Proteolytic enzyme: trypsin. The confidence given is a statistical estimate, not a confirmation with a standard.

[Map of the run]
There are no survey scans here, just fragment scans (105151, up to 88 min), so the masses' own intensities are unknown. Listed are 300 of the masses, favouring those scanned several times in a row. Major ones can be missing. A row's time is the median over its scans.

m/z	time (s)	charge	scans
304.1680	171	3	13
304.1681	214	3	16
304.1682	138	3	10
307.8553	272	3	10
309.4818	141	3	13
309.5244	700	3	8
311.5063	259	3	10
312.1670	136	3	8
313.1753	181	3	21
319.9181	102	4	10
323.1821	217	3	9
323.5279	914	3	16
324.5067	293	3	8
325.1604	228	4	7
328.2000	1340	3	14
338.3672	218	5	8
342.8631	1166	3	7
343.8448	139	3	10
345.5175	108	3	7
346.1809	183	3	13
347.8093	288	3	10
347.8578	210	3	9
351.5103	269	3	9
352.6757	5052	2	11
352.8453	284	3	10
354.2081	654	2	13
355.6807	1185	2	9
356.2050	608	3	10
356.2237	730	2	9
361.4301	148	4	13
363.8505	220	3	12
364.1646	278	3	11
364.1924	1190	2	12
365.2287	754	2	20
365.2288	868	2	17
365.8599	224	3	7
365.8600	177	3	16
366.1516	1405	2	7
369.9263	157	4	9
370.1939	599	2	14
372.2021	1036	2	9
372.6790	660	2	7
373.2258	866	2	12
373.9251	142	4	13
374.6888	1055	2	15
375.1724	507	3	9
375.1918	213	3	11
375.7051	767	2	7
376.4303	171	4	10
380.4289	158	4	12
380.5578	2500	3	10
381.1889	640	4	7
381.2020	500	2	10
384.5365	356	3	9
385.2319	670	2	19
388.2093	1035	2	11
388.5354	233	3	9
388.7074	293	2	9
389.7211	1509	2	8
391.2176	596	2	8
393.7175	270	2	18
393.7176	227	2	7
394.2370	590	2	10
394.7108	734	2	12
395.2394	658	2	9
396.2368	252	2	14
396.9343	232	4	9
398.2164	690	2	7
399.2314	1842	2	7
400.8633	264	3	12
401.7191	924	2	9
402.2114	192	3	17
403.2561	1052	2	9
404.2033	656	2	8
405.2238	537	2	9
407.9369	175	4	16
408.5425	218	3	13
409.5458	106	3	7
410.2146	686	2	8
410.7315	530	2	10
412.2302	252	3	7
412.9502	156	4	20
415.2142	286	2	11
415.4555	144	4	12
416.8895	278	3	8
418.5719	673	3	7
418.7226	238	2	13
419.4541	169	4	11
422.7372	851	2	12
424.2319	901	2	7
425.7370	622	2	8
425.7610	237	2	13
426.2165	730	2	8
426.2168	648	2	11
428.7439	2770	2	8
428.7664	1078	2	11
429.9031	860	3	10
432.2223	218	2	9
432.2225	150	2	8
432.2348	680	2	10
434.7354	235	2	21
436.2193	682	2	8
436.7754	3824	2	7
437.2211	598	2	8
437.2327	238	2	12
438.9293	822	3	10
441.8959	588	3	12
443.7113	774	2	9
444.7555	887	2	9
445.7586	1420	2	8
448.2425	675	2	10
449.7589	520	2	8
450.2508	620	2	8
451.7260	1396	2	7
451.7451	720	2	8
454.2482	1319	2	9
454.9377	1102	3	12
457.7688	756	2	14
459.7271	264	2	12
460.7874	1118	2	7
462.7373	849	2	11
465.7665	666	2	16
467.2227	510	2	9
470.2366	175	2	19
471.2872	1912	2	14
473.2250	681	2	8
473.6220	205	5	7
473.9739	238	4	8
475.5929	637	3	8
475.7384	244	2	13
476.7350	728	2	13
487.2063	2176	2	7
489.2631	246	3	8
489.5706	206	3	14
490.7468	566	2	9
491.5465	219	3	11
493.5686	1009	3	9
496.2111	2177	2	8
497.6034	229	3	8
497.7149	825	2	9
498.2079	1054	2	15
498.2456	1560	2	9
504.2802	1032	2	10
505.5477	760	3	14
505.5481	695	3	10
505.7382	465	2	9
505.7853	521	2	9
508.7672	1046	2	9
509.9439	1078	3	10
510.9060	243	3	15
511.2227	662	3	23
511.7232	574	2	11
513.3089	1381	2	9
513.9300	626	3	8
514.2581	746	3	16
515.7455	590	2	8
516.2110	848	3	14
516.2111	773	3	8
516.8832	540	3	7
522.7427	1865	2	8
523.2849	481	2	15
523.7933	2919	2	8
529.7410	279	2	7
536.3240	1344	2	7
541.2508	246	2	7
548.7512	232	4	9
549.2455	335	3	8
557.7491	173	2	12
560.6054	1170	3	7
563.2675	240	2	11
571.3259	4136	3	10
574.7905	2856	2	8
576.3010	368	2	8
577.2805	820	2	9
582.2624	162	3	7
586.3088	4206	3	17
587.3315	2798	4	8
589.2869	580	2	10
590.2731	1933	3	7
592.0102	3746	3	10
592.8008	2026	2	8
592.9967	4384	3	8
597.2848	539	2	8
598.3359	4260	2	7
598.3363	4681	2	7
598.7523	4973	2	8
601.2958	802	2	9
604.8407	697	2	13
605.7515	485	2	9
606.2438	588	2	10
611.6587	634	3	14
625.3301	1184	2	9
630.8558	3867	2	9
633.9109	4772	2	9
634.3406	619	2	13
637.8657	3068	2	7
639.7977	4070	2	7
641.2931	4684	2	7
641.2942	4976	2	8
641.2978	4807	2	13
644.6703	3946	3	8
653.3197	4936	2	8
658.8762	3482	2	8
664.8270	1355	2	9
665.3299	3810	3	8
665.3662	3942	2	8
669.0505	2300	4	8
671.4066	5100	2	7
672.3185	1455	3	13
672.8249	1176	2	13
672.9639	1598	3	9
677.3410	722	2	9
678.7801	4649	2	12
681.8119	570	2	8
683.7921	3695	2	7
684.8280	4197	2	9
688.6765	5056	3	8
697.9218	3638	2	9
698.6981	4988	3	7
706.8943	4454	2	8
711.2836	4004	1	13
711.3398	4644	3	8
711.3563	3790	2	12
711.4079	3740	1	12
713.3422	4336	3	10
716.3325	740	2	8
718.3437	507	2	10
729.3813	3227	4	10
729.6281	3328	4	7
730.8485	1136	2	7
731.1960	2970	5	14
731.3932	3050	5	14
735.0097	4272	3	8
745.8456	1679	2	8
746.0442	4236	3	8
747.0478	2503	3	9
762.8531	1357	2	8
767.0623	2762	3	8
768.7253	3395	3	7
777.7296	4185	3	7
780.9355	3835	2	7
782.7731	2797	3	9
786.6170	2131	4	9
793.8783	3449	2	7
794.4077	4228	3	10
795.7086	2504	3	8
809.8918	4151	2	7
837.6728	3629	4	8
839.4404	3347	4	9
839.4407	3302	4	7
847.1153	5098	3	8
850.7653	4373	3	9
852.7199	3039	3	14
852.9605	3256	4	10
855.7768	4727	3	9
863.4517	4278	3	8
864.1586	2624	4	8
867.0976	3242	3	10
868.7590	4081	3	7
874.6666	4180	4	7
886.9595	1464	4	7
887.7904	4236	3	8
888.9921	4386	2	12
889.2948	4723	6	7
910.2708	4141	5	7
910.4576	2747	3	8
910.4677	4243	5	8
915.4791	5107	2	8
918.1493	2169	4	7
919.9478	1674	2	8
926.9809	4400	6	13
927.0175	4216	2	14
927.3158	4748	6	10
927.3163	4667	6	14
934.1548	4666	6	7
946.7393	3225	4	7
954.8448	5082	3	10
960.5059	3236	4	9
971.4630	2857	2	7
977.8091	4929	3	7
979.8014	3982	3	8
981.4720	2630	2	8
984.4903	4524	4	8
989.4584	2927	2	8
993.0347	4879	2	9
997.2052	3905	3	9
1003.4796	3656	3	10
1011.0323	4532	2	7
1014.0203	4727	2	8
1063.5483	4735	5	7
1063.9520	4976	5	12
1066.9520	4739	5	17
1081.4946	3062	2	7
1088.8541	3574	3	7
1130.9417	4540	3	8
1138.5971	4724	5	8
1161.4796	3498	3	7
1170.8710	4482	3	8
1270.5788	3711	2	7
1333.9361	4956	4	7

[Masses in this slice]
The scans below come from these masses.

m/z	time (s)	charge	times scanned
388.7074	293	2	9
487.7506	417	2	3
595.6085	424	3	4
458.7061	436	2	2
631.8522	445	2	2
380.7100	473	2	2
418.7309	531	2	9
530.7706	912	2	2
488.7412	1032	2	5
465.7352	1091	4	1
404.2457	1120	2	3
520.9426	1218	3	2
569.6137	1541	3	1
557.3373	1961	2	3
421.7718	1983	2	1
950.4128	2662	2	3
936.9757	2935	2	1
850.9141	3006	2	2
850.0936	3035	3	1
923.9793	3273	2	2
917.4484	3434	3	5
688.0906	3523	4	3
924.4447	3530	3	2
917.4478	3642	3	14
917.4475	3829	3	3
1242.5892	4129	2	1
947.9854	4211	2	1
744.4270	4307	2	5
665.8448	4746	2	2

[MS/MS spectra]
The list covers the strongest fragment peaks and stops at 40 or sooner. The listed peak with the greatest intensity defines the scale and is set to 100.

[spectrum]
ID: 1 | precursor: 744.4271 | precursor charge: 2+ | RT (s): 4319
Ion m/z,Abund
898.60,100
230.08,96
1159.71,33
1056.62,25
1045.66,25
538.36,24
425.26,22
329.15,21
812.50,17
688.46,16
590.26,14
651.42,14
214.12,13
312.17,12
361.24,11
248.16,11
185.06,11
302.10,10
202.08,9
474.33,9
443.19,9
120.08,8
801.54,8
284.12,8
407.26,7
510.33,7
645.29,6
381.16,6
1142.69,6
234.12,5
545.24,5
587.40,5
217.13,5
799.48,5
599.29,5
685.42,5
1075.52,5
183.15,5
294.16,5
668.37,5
Potential peptides:
1. DNVNFPITLIITK (very high, 99%)
Matched peaks:
* 248.16 = y(2) +TK
* 474.33 = y(4) +II
* 688.46 = y(6) +TL
* 801.54 = y(7) +I
* 898.60 = y(8) +P
* 1045.66 = y(9) +F
* 1159.71 = y(10) +N
* 230.08 = b(2) +DN
* 443.19 = b(4) +VN
* 590.26 = b(5) +F
* 1142.69 = y(10)-NH3
* 202.08 = a(2)
* 120.08 = F immonium

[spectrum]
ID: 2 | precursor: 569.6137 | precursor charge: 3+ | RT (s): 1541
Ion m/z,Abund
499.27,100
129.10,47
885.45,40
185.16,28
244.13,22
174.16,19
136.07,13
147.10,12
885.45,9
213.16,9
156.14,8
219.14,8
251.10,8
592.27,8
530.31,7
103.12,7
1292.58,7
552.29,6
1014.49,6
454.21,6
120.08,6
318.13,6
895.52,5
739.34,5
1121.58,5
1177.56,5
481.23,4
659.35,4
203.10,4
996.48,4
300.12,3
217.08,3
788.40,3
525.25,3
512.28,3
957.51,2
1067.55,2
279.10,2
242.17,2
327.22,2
Potential peptides:
1. VLTTDYEPEEHVFK (very high, 99%)
Matched peaks:
* 530.31 = y(4)
* 659.35 = y(5) +E
* 788.40 = y(6) +E
* 885.45 = y(7) +P
* 1014.49 = y(8) +E
* 1177.56 = y(9) +Y
* 1292.58 = y(10) +D
* 213.16 = b(2) +VL
* 129.10 = y(1)-H2O
* 996.48 = y(8)-H2O
* 739.34 = y(12)-NH3 2+
* 512.28 = b(5)-H2O
* 300.12 = int. TTD-H2O
* 318.13 = int. TTD
* 592.27 = int. PEEHV
* 120.08 = F immonium
* 136.07 = Y immonium

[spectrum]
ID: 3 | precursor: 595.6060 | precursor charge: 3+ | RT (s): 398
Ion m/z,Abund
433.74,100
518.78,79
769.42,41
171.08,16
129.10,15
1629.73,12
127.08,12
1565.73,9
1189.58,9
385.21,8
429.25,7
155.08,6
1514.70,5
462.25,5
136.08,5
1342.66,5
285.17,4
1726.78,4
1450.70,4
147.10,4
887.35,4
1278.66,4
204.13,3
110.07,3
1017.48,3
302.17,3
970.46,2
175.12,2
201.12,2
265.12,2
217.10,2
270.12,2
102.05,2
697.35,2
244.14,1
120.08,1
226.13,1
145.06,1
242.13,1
Potential peptides:
1. TVTFSGIDDVEADEER selected as M+2 (very low, 35%)
Matched peaks:
* 175.12 = y(1) +R
* 217.10 = y(3) 2+ +EE
* 201.12 = b(2) +TV
* 302.17 = b(3) +T
* 1017.48 = b(10)-H2O
* 102.05 = E immonium
* 120.08 = F immonium

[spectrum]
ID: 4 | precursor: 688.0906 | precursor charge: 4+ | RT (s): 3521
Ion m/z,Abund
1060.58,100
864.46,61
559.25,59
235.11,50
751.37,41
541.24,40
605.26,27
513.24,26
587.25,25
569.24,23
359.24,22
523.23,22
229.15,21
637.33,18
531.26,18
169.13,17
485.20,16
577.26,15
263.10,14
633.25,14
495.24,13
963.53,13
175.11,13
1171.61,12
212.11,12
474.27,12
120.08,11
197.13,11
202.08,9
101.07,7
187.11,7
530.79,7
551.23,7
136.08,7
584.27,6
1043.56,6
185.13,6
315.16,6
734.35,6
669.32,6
Potential peptides:
1. DFSTNPNSADVVLNSQPVLNYDALR (high, 90%)
Matched peaks:
* 474.27 = y(4)
* 637.33 = y(5) +Y
* 751.37 = y(6) +N
* 864.46 = y(7) +L
* 963.53 = y(8) +V
* 1060.58 = y(9) +P
* 530.79 = y(9) 2+
* 263.10 = b(2) +DF
* 734.35 = y(6)-NH3
* 1171.61 = y(10)-NH3
* 235.11 = a(2)
* 169.13 = int. PV-CO
* 197.13 = int. PV
* 202.08 = int. NS
* 584.27 = int. PNSADV
* 101.07 = Q immonium
* 120.08 = F immonium
* 136.08 = Y immonium

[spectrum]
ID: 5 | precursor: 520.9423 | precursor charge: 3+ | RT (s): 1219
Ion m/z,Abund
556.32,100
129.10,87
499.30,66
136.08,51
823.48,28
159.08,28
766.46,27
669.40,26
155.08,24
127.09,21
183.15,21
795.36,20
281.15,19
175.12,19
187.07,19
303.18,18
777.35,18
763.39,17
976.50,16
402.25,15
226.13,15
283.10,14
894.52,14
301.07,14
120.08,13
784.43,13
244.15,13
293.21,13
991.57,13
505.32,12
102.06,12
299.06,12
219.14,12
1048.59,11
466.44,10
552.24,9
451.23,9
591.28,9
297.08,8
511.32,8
Potential peptides:
1. GETGPAGPAGPIGPVGAR (very high, 99%)
Matched peaks:
* 303.18 = y(3) +GAR
* 402.25 = y(4) +V
* 499.30 = y(5) +P
* 556.32 = y(6) +G
* 669.40 = y(7) +I
* 766.46 = y(8) +P
* 823.48 = y(9) +G
* 894.52 = y(10) +A
* 991.57 = y(11) +P
* 1048.59 = y(12) +G
* 187.07 = b(2) +GE
* 795.36 = b(10)
* 552.24 = b(7)-H2O
* 777.35 = b(10)-H2O
* 451.23 = int. PAGPAG

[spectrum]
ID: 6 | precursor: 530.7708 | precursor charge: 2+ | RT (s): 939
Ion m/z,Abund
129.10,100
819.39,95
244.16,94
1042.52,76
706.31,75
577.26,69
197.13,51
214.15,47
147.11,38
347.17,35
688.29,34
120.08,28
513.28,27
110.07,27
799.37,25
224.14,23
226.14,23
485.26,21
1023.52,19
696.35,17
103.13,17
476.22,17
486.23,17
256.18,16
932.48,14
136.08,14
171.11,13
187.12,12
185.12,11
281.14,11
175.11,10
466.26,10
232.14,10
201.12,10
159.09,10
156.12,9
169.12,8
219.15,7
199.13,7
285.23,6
Potential peptides:
1. QLLETECPK (very high, 99%)
Matched peaks:
* 147.11 = y(1) +K
* 244.16 = y(2) +P
* 347.17 = y(3) +C
* 476.22 = y(4) +E
* 577.26 = y(5) +T
* 706.31 = y(6) +E
* 819.39 = y(7) +L
* 932.48 = y(8) +L
* 688.29 = y(6)-H2O
* 224.14 = b(2)-H2O
* 466.26 = b(4)-H2O
* 696.35 = b(6)-H2O
* 799.37 = b(7)-H2O
* 214.15 = a(2)

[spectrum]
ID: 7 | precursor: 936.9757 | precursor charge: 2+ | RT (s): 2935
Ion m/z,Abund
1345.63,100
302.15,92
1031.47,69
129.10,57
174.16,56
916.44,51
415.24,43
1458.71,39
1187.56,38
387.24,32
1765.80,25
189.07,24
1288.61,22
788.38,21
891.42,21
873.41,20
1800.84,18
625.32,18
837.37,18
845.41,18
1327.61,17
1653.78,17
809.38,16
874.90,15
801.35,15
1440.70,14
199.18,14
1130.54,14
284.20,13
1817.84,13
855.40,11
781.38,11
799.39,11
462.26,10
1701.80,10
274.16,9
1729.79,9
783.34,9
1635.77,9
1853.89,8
Potential peptides:
1. MGIIIGTGVN[+0.9840]GAYYESVK (very high, 99%)
Matched peaks:
* 462.26 = y(4)
* 625.32 = y(5) +Y
* 788.38 = y(6) +Y
* 916.44 = y(8) +GA
* 1031.47 = y(9) +N[+0.9840]
* 1130.54 = y(10) +V
* 1187.56 = y(11) +G
* 1288.61 = y(12) +T
* 1345.63 = y(13) +G
* 1458.71 = y(14) +I
* 189.07 = b(2) +MG
* 302.15 = b(3) +I
* 415.24 = b(4) +I
* 129.10 = y(1)-H2O
* 1327.61 = y(13)-H2O
* 1440.70 = y(14)-H2O
* 274.16 = a(3)
* 387.24 = a(4)
* 284.20 = int. GII

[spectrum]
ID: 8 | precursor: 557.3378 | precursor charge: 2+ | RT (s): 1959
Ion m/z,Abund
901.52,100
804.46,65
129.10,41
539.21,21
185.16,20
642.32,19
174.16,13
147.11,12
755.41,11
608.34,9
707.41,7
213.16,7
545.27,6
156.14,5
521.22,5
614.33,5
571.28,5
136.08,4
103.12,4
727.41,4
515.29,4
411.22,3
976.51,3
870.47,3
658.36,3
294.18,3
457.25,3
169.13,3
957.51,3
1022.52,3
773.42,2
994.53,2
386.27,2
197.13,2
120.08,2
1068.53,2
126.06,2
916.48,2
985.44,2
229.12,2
Potential peptides:
1. IVPPVYNAIK (very high, 99%)
Matched peaks:
* 147.11 = y(1) +K
* 608.34 = y(5)
* 707.41 = y(6) +V
* 804.46 = y(7) +P
* 901.52 = y(8) +P
* 213.16 = b(2) +IV
* 129.10 = y(1)-H2O
* 185.16 = a(2)
* 169.13 = int. VP-CO
* 197.13 = int. VP
* 294.18 = int. VPP
* 545.27 = int. PVYNA
* 571.28 = int. PPVYN
* 642.32 = int. PPVYNA
* 658.36 = int. PVYNAI
* 136.08 = Y immonium

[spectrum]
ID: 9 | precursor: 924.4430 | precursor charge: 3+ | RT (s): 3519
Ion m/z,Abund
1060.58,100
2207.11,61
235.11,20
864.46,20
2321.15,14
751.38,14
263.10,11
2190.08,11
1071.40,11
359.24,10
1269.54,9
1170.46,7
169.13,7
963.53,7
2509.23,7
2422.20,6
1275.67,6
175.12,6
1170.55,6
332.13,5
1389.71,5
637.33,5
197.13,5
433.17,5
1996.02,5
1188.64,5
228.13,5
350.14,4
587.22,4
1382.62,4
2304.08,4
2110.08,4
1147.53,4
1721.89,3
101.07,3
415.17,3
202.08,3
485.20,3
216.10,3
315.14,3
Against scan 4, the neutral mass is about 21.97 Da heavier. Recurring here: that scan's b(2), y(5), y(6), y(7), y(8) and y(9).
Potential peptides:
1. DFSTNPNSADVVLNSQPVLNYDALR with a sodium ion in place of a proton (+21.982 Da) (unlocalised) (high, 90%)
Matched peaks:
* 175.12 = y(1) +R
* 359.24 = y(3) +AL
* 637.33 = y(5) +YD
* 751.38 = y(6) +N
* 864.46 = y(7) +L
* 963.53 = y(8) +V
* 1060.58 = y(9) +P
* 1188.64 = y(10) +Q
* 1275.67 = y(11) +S
* 1389.71 = y(12) +N
* 1996.02 = y(18)
* 2207.11 = y(20) +PN
* 2321.15 = y(21) +N
* 2422.20 = y(22) +T
* 2509.23 = y(23) +S
* 263.10 = b(2) +DF
* 350.14 = b(3) +S
* 1071.40 = b(10)
* 1170.46 = b(11) +V
* 1269.54 = b(12) +V
* 1382.62 = b(13) +L
* 2190.08 = y(20)-NH3
* 433.17 = b(4)-H2O
* 235.11 = a(2)
* 169.13 = int. PV-CO
* 197.13 = int. PV
* 202.08 = int. NS
* 216.10 = int. TN
* 228.13 = int. LN
* 101.07 = Q immonium

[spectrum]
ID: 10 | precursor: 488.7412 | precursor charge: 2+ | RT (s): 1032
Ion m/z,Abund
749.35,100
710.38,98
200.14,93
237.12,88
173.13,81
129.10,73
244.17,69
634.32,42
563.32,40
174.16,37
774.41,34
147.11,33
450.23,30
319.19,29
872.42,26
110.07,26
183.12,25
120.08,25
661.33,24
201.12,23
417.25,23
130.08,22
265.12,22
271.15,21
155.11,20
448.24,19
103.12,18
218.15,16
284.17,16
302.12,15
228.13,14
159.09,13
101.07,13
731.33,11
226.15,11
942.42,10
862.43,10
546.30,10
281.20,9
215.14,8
Potential peptides:
1. NLDWETAK (very high, 99%)
Matched peaks:
* 147.11 = y(1) +K
* 218.15 = y(2) +A
* 319.19 = y(3) +T
* 448.24 = y(4) +E
* 634.32 = y(5) +W
* 749.35 = y(6) +D
* 862.43 = y(7) +L
* 228.13 = b(2) +NL
* 731.33 = y(6)-H2O
* 200.14 = a(2)

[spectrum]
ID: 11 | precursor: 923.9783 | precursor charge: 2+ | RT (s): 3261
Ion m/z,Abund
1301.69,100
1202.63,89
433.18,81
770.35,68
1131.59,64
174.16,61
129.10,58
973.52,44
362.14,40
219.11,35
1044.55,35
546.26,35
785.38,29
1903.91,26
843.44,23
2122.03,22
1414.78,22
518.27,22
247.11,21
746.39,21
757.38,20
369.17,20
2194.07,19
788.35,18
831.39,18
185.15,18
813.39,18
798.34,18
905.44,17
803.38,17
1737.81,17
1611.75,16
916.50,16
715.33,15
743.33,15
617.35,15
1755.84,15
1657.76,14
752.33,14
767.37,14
Potential peptides:
1. M[+15.9949]VDAIVASAGGIEEDIIK (very high, 99%)
Matched peaks:
* 617.35 = y(5)
* 916.50 = y(8) +GIE
* 973.52 = y(9) +G
* 1044.55 = y(10) +A
* 1131.59 = y(11) +S
* 1202.63 = y(12) +A
* 1301.69 = y(13) +V
* 1414.78 = y(14) +I
* 247.11 = b(2) +M[+15.9949]V
* 362.14 = b(3) +D
* 433.18 = b(4) +A
* 546.26 = b(5) +I
* 129.10 = y(1)-H2O
* 369.17 = b(4)-CH4SO
* 518.27 = a(5)

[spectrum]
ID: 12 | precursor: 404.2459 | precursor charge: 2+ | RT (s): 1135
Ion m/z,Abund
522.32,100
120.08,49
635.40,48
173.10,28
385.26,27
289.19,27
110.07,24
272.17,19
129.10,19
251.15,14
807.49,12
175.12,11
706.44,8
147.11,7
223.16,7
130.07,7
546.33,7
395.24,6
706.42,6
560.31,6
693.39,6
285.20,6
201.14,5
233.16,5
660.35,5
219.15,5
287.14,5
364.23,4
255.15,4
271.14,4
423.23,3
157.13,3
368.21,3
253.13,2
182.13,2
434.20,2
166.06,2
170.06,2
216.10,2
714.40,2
Potential peptides:
1. TALHLPR (very high, 99%)
Matched peaks:
* 175.12 = y(1) +R
* 272.17 = y(2) +P
* 385.26 = y(3) +L
* 522.32 = y(4) +H
* 635.40 = y(5) +L
* 706.44 = y(6) +A
* 423.23 = b(4)
* 255.15 = y(2)-NH3
* 395.24 = precursor-H2O 2+
* 364.23 = int. LHL
* 110.07 = H immonium

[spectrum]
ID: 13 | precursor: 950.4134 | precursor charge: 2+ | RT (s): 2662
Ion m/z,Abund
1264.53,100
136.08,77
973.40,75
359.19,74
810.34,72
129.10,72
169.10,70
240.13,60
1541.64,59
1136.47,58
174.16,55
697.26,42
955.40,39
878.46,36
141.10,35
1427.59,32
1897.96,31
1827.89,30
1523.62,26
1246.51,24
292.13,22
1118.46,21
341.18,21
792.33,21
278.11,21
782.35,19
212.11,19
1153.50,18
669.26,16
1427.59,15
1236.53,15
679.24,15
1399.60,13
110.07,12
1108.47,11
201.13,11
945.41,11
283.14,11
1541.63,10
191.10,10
Potential peptides:
1. EEDWHLYYQYNPAAT (very high, 99%)
Matched peaks:
* 191.10 = y(2) +AT
* 359.19 = y(4) +PA
* 697.26 = b(5)
* 810.34 = b(6) +L
* 973.40 = b(7) +Y
* 1136.47 = b(8) +Y
* 1264.53 = b(9) +Q
* 1427.59 = b(10) +Y
* 1541.64 = b(11) +N
* 341.18 = y(4)-H2O
* 679.24 = b(5)-H2O
* 792.33 = b(6)-H2O
* 955.40 = b(7)-H2O
* 1118.46 = b(8)-H2O
* 1246.51 = b(9)-H2O
* 1523.62 = b(11)-H2O
* 669.26 = a(5)
* 782.35 = a(6)
* 945.41 = a(7)
* 1108.47 = a(8)
* 1236.53 = a(9)
* 1399.60 = a(10)
* 141.10 = int. PA-CO
* 169.10 = int. PA
* 240.13 = int. PAA
* 278.11 = int. YN
* 283.14 = int. NPA
* 292.13 = int. YQ
* 110.07 = H immonium
* 136.08 = Y immonium

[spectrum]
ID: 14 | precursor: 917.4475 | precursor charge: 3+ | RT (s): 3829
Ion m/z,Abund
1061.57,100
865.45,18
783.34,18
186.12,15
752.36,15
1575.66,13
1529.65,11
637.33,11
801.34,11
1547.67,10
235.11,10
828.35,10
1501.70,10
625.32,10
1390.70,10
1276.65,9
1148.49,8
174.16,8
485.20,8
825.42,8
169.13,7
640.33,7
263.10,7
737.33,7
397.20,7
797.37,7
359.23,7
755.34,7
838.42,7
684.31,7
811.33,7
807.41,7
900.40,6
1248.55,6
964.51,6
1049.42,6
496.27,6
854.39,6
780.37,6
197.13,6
Against scan 4, this peptide measures about 0.99 Da heavier. Recurring here: that scan's b(2) and y(5). Shifted by that mass: that scan's y(6) to 752.36, y(7) to 865.45, y(8) to 964.51, y(9) to 1061.57.
Potential peptides:
1. DFSTNPNSADVVLNSQPVLN[+0.9840]YDALR (high, 90%)
Matched peaks:
* 637.33 = y(5)
* 752.36 = y(6) +N[+0.9840]
* 865.45 = y(7) +L
* 964.51 = y(8) +V
* 1061.57 = y(9) +P
* 1276.65 = y(11) +SQ
* 1390.70 = y(12) +N
* 263.10 = b(2) +DF
* 1049.42 = b(10)
* 1148.49 = b(11) +V
* 235.11 = a(2)
* 197.13 = int. PV

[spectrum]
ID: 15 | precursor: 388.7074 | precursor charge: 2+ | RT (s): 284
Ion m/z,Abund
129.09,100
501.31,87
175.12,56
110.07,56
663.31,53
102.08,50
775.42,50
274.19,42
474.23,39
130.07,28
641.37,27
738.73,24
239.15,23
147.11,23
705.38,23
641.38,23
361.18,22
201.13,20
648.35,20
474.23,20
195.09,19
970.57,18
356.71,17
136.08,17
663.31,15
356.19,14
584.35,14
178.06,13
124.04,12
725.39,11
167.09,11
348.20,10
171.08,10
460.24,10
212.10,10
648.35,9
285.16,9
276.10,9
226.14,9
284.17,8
Potential peptides:
1. AGM[+15.9949]NIVR (very high, 99%)
Matched peaks:
* 175.12 = y(1) +R
* 274.19 = y(2) +V
* 501.31 = y(4) +NI
* 648.35 = y(5) +M[+15.9949]
* 705.38 = y(6) +G
* 584.35 = y(5)-CH4SO
* 641.37 = y(6)-CH4SO
* 212.10 = b(3)-CH4SO
* 356.71 = precursor-CH4SO 2+

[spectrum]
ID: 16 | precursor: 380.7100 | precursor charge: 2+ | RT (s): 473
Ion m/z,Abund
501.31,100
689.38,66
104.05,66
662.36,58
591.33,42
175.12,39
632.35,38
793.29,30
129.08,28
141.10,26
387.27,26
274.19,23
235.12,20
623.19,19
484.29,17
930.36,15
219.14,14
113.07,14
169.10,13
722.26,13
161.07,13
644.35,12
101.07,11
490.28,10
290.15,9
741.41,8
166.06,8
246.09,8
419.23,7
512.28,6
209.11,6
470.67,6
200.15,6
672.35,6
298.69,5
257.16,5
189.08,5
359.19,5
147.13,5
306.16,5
Compared with scan 15, this peptide measures about 15.99 Da lighter. Shared peaks include scan 15's y(1), y(2) and y(4). Moved by the same mass: that scan's y(5) to 632.35, y(6) to 689.38.
Potential peptides:
1. AGMNIVR (very high, 99%)
Matched peaks:
* 175.12 = y(1) +R
* 274.19 = y(2) +V
* 387.27 = y(3) +I
* 501.31 = y(4) +N
* 632.35 = y(5) +M
* 689.38 = y(6) +G
* 257.16 = y(2)-NH3
* 484.29 = y(4)-NH3
* 672.35 = y(6)-NH3
* 101.07 = a(2)
* 246.09 = int. MN
* 104.05 = M immonium

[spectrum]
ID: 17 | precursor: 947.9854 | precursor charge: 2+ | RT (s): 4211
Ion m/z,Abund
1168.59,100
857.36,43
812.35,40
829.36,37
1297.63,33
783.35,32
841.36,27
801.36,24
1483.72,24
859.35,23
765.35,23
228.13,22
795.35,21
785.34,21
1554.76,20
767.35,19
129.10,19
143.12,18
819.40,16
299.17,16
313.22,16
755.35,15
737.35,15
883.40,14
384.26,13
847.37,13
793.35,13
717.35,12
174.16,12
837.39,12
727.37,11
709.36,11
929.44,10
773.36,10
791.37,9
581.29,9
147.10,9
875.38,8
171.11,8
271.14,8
Potential peptides:
1. GLGIAWEPLTFEEYAAK (high, 90%)
Matched peaks:
* 581.29 = y(5)
* 1168.59 = y(10)
* 1297.63 = y(11) +E
* 1483.72 = y(12) +W
* 1554.76 = y(13) +A
* 171.11 = b(2) +GL
* 228.13 = b(3) +G
* 727.37 = b(7)
* 129.10 = y(1)-H2O
* 709.36 = b(7)-H2O
* 143.12 = a(2)
* 717.35 = int. PLTFEE

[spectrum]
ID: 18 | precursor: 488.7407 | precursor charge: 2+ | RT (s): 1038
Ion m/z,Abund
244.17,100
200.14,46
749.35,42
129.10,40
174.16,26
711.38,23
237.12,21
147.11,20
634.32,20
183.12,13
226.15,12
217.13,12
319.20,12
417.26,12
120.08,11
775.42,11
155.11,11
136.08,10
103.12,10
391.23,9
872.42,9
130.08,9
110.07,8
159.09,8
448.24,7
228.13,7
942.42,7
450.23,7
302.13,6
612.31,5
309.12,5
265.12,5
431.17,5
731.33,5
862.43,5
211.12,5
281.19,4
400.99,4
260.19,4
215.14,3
Same precursor as scan 10 and at about the same time. Shared peaks include that scan's b(2), y(1), y(3), y(4), y(5), y(6) and y(7).
Potential peptides:
1. NLDWETAK (very high, 99%)
Matched peaks:
* 147.11 = y(1) +K
* 319.20 = y(3) +TA
* 448.24 = y(4) +E
* 634.32 = y(5) +W
* 749.35 = y(6) +D
* 862.43 = y(7) +L
* 228.13 = b(2) +NL
* 129.10 = y(1)-H2O
* 731.33 = y(6)-H2O
* 200.14 = a(2)
* 159.09 = W immonium

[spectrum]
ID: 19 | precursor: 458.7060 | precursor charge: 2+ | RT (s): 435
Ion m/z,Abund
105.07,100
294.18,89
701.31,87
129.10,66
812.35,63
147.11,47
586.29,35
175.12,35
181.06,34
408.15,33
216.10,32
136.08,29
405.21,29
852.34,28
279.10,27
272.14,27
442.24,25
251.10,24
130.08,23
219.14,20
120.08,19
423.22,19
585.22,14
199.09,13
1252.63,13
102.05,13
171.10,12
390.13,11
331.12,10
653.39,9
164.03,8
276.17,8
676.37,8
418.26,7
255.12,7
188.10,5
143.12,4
Potential peptides:
1. SQDYEFK (very high, 99%)
Matched peaks:
* 147.11 = y(1) +K
* 294.18 = y(2) +F
* 423.22 = y(3) +E
* 586.29 = y(4) +Y
* 701.31 = y(5) +D
* 216.10 = b(2) +SQ
* 331.12 = b(3) +D
* 276.17 = y(2)-H2O
* 812.35 = y(6)-NH3
* 188.10 = a(2)
* 102.05 = E immonium
* 120.08 = F immonium
* 136.08 = Y immonium

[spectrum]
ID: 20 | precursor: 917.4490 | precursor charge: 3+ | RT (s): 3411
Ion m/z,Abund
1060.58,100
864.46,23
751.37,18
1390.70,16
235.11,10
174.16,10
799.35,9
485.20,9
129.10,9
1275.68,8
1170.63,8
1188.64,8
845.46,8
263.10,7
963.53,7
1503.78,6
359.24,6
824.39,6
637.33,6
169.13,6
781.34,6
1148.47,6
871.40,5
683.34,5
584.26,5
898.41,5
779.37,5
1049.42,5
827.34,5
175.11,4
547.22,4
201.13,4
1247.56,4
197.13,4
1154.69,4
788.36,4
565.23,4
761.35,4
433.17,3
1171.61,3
The same precursor as scan 14, but 7 min earlier. A modification may sit on another residue here, which would move the fragments between the two sites. The peaks in common include scan 14's b(2), b(10), y(5) and y(12).
Potential peptides:
1. DFSTNPNSADVVLN[+0.9840]SQPVLNYDALR (very high, 98%)
Matched peaks:
* 359.24 = y(3) +ALR
* 637.33 = y(5) +YD
* 751.37 = y(6) +N
* 864.46 = y(7) +L
* 963.53 = y(8) +V
* 1060.58 = y(9) +P
* 1188.64 = y(10) +Q
* 1275.68 = y(11) +S
* 1390.70 = y(12) +N[+0.9840]
* 1503.78 = y(13) +L
* 263.10 = b(2) +DF
* 1049.42 = b(10)
* 1247.56 = b(12) +VV
* 1170.63 = y(10)-H2O
* 1171.61 = y(10)-NH3
* 433.17 = b(4)-H2O
* 547.22 = b(5)-H2O
* 235.11 = a(2)
* 169.13 = int. PV-CO
* 197.13 = int. PV
* 485.20 = int. PNSAD
* 584.26 = int. PNSADV

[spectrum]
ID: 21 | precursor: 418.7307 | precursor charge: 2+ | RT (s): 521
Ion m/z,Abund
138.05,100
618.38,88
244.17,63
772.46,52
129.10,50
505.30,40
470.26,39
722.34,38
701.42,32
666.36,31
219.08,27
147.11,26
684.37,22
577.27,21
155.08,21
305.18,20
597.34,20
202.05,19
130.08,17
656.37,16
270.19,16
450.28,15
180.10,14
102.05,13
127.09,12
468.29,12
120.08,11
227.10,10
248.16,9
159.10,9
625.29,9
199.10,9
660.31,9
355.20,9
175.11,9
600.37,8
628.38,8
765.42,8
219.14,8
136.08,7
Potential peptides:
1. AM[+15.9949]LSLGTK (very high, 99%)
Matched peaks:
* 147.11 = y(1) +K
* 248.16 = y(2) +T
* 305.18 = y(3) +G
* 505.30 = y(5) +SL
* 618.38 = y(6) +L
* 765.42 = y(7) +M[+15.9949]
* 219.08 = b(2) +AM[+15.9949]
* 600.37 = y(6)-H2O
* 701.42 = y(7)-CH4SO
* 155.08 = b(2)-CH4SO
* 355.20 = b(4)-CH4SO

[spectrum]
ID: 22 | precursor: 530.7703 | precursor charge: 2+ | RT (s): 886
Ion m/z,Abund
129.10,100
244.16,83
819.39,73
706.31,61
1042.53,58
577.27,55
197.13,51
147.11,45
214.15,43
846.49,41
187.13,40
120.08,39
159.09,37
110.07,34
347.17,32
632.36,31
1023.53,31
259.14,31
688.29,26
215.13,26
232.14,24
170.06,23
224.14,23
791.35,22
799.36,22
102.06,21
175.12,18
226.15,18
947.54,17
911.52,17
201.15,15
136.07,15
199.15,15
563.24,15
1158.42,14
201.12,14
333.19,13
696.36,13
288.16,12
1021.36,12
The same precursor as scan 6. Recurring here: that scan's y(1), y(2), y(3), y(5), y(6) and y(7).
Potential peptides:
1. QLLETECPK (very high, 99%)
Matched peaks:
* 147.11 = y(1) +K
* 244.16 = y(2) +P
* 347.17 = y(3) +C
* 577.27 = y(5) +TE
* 706.31 = y(6) +E
* 819.39 = y(7) +L
* 688.29 = y(6)-H2O
* 224.14 = b(2)-H2O
* 696.36 = b(6)-H2O
* 799.36 = b(7)-H2O
* 214.15 = a(2)
* 102.06 = E immonium

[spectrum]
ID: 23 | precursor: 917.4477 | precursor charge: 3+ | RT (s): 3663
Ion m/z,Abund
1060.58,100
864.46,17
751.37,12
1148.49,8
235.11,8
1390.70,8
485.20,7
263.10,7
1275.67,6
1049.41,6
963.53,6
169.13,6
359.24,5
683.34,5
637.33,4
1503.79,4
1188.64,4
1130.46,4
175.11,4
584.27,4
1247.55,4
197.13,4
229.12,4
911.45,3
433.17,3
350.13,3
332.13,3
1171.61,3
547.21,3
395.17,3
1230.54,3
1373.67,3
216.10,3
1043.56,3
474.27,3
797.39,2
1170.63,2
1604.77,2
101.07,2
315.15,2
The same precursor as scan 14, but 3 min earlier. A modification may sit on another residue here, which would move the fragments between the two sites. Shared peaks include scan 14's b(2), b(10), b(11), y(5) and y(12).
Potential peptides:
1. DFSTNPNSADVVLN[+0.9840]SQPVLNYDALR (very high, 99%)
Matched peaks:
* 359.24 = y(3) +ALR
* 474.27 = y(4) +D
* 637.33 = y(5) +Y
* 751.37 = y(6) +N
* 864.46 = y(7) +L
* 963.53 = y(8) +V
* 1060.58 = y(9) +P
* 1188.64 = y(10) +Q
* 1275.67 = y(11) +S
* 1390.70 = y(12) +N[+0.9840]
* 1503.79 = y(13) +L
* 263.10 = b(2) +DF
* 350.13 = b(3) +S
* 1049.41 = b(10)
* 1148.49 = b(11) +V
* 1247.55 = b(12) +V
* 1043.56 = y(9)-NH3
* 1170.63 = y(10)-H2O
* 1171.61 = y(10)-NH3
* 1373.67 = y(12)-NH3
* 332.13 = b(3)-H2O
* 433.17 = b(4)-H2O
* 547.21 = b(5)-H2O
* 1130.46 = b(11)-H2O
* 1230.54 = b(12)-NH3
* 235.11 = a(2)
* 911.45 = precursor-H2O 3+
* 169.13 = int. PV-CO
* 197.13 = int. PV
* 216.10 = int. TN
* 229.12 = int. LN[+0.9840]
* 485.20 = int. PNSAD
* 584.27 = int. PNSADV
* 101.07 = Q immonium

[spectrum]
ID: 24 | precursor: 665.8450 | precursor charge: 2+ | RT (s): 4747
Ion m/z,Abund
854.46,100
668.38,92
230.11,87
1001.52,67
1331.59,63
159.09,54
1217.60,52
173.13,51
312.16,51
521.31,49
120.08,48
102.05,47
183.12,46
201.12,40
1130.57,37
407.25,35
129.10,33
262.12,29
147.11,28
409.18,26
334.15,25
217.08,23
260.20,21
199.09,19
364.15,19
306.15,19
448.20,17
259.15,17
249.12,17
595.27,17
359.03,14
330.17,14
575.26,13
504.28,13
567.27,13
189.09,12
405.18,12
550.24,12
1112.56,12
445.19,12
Potential peptides:
1. LSEFWFNFLK (very high, 99%)
Matched peaks:
* 147.11 = y(1) +K
* 260.20 = y(2) +L
* 521.31 = y(4) +NF
* 668.38 = y(5) +F
* 854.46 = y(6) +W
* 1001.52 = y(7) +F
* 1130.57 = y(8) +E
* 1217.60 = y(9) +S
* 201.12 = b(2) +LS
* 330.17 = b(3) +E
* 129.10 = y(1)-H2O
* 504.28 = y(4)-NH3
* 1112.56 = y(8)-H2O
* 183.12 = b(2)-H2O
* 312.16 = b(3)-H2O
* 173.13 = a(2)
* 189.09 = int. SE-CO
* 217.08 = int. SE
* 262.12 = int. FN
* 334.15 = int. FW
* 364.15 = int. SEF
* 409.18 = int. FNF
* 448.20 = int. WFN
* 595.27 = int. FWFN
* 102.05 = E immonium
* 120.08 = F immonium
* 159.09 = W immonium

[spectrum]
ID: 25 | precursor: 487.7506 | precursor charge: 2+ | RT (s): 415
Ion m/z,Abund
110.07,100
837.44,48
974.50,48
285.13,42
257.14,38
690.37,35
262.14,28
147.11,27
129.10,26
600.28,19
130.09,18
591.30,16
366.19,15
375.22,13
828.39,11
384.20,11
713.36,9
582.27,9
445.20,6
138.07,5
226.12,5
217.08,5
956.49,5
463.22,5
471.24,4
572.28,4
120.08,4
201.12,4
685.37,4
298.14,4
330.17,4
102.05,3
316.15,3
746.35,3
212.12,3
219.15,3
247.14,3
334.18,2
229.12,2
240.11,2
Potential peptides:
1. HFVSELDK (very high, 99%)
Matched peaks:
* 147.11 = y(1) +K
* 262.14 = y(2) +D
* 375.22 = y(3) +L
* 591.30 = y(5) +SE
* 690.37 = y(6) +V
* 837.44 = y(7) +F
* 285.13 = b(2) +HF
* 384.20 = b(3) +V
* 471.24 = b(4) +S
* 600.28 = b(5) +E
* 713.36 = b(6) +L
* 828.39 = b(7) +D
* 129.10 = y(1)-H2O
* 130.09 = y(1)-NH3
* 366.19 = b(3)-H2O
* 582.27 = b(5)-H2O
* 257.14 = a(2)
* 572.28 = a(5)
* 974.50 = precursor
* 201.12 = int. LD-CO
* 217.08 = int. SE
* 219.15 = int. FV-CO
* 229.12 = int. LD
* 247.14 = int. FV
* 298.14 = int. VSE-H2O
* 316.15 = int. VSE
* 330.17 = int. SEL
* 334.18 = int. FVS
* 463.22 = int. FVSE
* 102.05 = E immonium
* 110.07 = H immonium
* 120.08 = F immonium

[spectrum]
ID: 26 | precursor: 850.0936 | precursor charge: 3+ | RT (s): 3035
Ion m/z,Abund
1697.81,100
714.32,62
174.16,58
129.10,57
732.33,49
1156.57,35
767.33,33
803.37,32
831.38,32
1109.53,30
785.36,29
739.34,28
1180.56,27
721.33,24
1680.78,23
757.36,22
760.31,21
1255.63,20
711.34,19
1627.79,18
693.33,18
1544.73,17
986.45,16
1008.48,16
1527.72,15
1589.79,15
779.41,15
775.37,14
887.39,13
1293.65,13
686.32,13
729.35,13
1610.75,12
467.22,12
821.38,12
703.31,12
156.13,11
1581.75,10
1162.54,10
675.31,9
Potential peptides:
1. YIN[+0.9840]GHSDVVLGVLATNDQAIYER (moderate, 80%)
Matched peaks:
* 467.22 = y(3) +YER
* 779.41 = y(6) +QAI
* 1008.48 = y(8) +ND
* 1109.53 = y(9) +T
* 1180.56 = y(10) +A
* 1293.65 = y(11) +L
* 887.39 = b(8)
* 986.45 = b(9) +V
* 1156.57 = b(11) +LG
* 1255.63 = b(12) +V

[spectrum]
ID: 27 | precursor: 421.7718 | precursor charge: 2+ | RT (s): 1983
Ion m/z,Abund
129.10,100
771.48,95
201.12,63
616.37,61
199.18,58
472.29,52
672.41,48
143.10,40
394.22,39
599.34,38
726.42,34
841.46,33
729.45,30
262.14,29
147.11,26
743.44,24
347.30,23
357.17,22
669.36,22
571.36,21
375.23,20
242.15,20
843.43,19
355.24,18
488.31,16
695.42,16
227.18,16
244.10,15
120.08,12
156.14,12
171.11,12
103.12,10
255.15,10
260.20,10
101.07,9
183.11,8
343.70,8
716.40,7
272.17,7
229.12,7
Potential peptides:
1. LLQLIDK (high, 90%)
Matched peaks:
* 147.11 = y(1) +K
* 262.14 = y(2) +D
* 375.23 = y(3) +I
* 488.31 = y(4) +L
* 616.37 = y(5) +Q
* 729.45 = y(6) +L
* 227.18 = b(2) +LL
* 355.24 = b(3) +Q
* 129.10 = y(1)-H2O
* 599.34 = y(5)-NH3
* 199.18 = a(2)
* 101.07 = Q immonium

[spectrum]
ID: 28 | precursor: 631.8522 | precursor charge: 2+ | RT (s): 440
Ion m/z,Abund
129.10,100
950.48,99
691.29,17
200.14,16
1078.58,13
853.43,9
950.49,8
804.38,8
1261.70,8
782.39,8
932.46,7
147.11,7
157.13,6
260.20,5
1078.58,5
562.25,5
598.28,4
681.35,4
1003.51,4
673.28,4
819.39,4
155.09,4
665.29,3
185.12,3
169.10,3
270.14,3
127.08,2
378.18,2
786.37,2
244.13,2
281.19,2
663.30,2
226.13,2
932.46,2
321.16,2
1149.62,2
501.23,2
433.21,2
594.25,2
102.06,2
Potential peptides:
1. LAKPATYEEIK (very high, 99%)
Matched peaks:
* 147.11 = y(1) +K
* 260.20 = y(2) +I
* 681.35 = y(5) +YEE
* 782.39 = y(6) +T
* 853.43 = y(7) +A
* 950.48 = y(8) +P
* 1078.58 = y(9) +K
* 1149.62 = y(10) +A
* 1003.51 = b(9)
* 129.10 = y(1)-H2O
* 157.13 = a(2)
* 200.14 = int. AK
* 433.21 = int. PATY
* 562.25 = int. PATYE
* 691.29 = int. PATYEE
* 102.06 = E immonium

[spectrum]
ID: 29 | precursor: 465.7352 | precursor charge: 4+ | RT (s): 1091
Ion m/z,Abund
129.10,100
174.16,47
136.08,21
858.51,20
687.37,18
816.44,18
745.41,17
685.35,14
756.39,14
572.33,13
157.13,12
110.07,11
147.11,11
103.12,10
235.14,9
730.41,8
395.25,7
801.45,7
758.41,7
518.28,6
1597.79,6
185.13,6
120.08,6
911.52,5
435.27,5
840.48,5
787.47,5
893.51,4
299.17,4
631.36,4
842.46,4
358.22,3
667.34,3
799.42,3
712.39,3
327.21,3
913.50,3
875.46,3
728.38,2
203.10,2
Potential peptides:
1. VYPGHEYTAGNVHFIR (high, 90%)
Matched peaks:
* 435.27 = y(3) +FIR
* 572.33 = y(4) +H
* 842.46 = y(7) +GNV
* 913.50 = y(8) +A
* 1597.79 = y(14)
* 235.14 = a(2)
* 110.07 = H immonium
* 120.08 = F immonium
* 136.08 = Y immonium
Likely interfering peptide: LANLIEEK (2+), giving y(1) 147.11, b(2) 185.13, b(3) 299.17, y(4) 518.28, y(5) 631.36, y(6) 745.41

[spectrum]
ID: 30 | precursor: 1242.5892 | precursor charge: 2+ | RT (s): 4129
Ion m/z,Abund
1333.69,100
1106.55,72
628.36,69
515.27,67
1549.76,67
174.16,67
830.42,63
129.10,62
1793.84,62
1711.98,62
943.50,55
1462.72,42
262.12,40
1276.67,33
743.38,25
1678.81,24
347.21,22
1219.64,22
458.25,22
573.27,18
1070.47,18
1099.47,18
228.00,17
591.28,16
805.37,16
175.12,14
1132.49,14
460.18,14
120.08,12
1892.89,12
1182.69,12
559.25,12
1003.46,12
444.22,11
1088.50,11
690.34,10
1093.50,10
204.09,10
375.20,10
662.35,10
Potential peptides:
1. FGGLSEVDESEGGLYLSDIGPWR selected as M+1 (very high, 99%)
Matched peaks:
* 175.12 = y(1) +R
* 458.25 = y(3) +PW
* 515.27 = y(4) +G
* 628.36 = y(5) +I
* 743.38 = y(6) +D
* 830.42 = y(7) +S
* 943.50 = y(8) +L
* 1106.55 = y(9) +Y
* 1219.64 = y(10) +L
* 1276.67 = y(11) +G
* 1333.69 = y(12) +G
* 1462.72 = y(13) +E
* 1549.76 = y(14) +S
* 1678.81 = y(15) +E
* 1793.84 = y(16) +D
* 1892.89 = y(17) +V
* 262.12 = b(3) +FGG
* 375.20 = b(4) +L
* 591.28 = b(6) +SE
* 690.34 = b(7) +V
* 805.37 = b(8) +D
* 444.22 = b(5)-H2O
* 573.27 = b(6)-H2O
* 1132.49 = b(11)-H2O
* 347.21 = a(4)
* 662.35 = a(7)
* 120.08 = F immonium

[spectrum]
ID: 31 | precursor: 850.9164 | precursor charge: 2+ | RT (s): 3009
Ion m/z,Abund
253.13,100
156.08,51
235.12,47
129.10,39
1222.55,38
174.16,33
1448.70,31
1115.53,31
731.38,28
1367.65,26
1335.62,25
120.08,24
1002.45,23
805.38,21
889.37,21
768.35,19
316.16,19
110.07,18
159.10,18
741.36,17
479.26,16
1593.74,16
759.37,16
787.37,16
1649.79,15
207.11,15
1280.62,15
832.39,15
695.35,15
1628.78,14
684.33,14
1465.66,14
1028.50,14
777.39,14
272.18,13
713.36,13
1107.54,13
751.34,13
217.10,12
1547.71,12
Potential peptides:
1. FSVSGDYTLHDILPH (very high, 99%)
Matched peaks:
* 253.13 = y(2) +PH
* 731.38 = y(6)
* 1280.62 = y(11)
* 1367.65 = y(12) +S
* 684.33 = y(12) 2+
* 777.39 = y(14) 2+ +SV
* 1222.55 = b(11)
* 1335.62 = b(12) +I
* 1448.70 = b(13) +L
* 235.12 = y(2)-H2O
* 713.36 = y(6)-H2O
* 217.10 = b(2)-H2O
* 316.16 = b(3)-H2O
* 207.11 = a(2)
* 479.26 = int. LHDI
* 110.07 = H immonium
* 120.08 = F immonium

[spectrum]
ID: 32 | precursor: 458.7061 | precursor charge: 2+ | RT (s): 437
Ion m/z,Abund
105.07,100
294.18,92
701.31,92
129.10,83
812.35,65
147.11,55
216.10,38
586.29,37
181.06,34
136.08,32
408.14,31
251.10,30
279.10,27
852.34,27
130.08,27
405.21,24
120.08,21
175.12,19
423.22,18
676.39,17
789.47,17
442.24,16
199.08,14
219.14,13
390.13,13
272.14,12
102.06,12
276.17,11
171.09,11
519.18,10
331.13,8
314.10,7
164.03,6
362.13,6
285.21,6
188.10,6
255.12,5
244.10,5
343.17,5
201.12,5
Same precursor as scan 19 and at about the same time. The peaks in common include that scan's b(2), b(3), y(1), y(2), y(3), y(4) and y(5).
Potential peptides:
1. SQDYEFK (very high, 99%)
Matched peaks:
* 147.11 = y(1) +K
* 294.18 = y(2) +F
* 423.22 = y(3) +E
* 586.29 = y(4) +Y
* 701.31 = y(5) +D
* 216.10 = b(2) +SQ
* 331.13 = b(3) +D
* 276.17 = y(2)-H2O
* 405.21 = y(3)-H2O
* 812.35 = y(6)-NH3
* 314.10 = b(3)-NH3
* 188.10 = a(2)
* 279.10 = int. DY
* 390.13 = int. DYE-H2O
* 408.14 = int. DYE
* 102.06 = E immonium
* 120.08 = F immonium
* 136.08 = Y immonium

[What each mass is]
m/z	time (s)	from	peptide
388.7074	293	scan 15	AGM[+15.9949]NIVR
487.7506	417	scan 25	HFVSELDK
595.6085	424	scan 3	TVTFSGIDDVEADEER selected as M+2 (only a guess)
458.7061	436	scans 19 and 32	SQDYEFK
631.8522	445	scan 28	LAKPATYEEIK
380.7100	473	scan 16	AGMNIVR
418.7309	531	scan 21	AM[+15.9949]LSLGTK
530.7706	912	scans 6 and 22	QLLETECPK
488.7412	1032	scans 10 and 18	NLDWETAK
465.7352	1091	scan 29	VYPGHEYTAGNVHFIR
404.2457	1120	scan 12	TALHLPR
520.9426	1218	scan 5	GETGPAGPAGPIGPVGAR
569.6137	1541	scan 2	VLTTDYEPEEHVFK
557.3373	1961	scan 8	IVPPVYNAIK
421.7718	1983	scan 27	LLQLIDK
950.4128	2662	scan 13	EEDWHLYYQYNPAAT
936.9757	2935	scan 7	MGIIIGTGVN[+0.9840]GAYYESVK
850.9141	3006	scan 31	FSVSGDYTLHDILPH
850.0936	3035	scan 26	YIN[+0.9840]GHSDVVLGVLATNDQAIYER (uncertain)
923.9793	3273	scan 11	M[+15.9949]VDAIVASAGGIEEDIIK
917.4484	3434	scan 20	DFSTNPNSADVVLN[+0.9840]SQPVLNYDALR
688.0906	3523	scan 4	DFSTNPNSADVVLNSQPVLNYDALR
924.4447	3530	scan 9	DFSTNPNSADVVLNSQPVLNYDALR and a sodium ion in place of a proton (+21.982 Da), position not fixed by the fragments
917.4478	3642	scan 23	DFSTNPNSADVVLN[+0.9840]SQPVLNYDALR
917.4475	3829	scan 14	DFSTNPNSADVVLNSQPVLN[+0.9840]YDALR
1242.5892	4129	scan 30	FGGLSEVDESEGGLYLSDIGPWR selected as M+1
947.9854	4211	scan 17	GLGIAWEPLTFEEYAAK
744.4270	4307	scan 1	DNVNFPITLIITK
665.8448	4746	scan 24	LSEFWFNFLK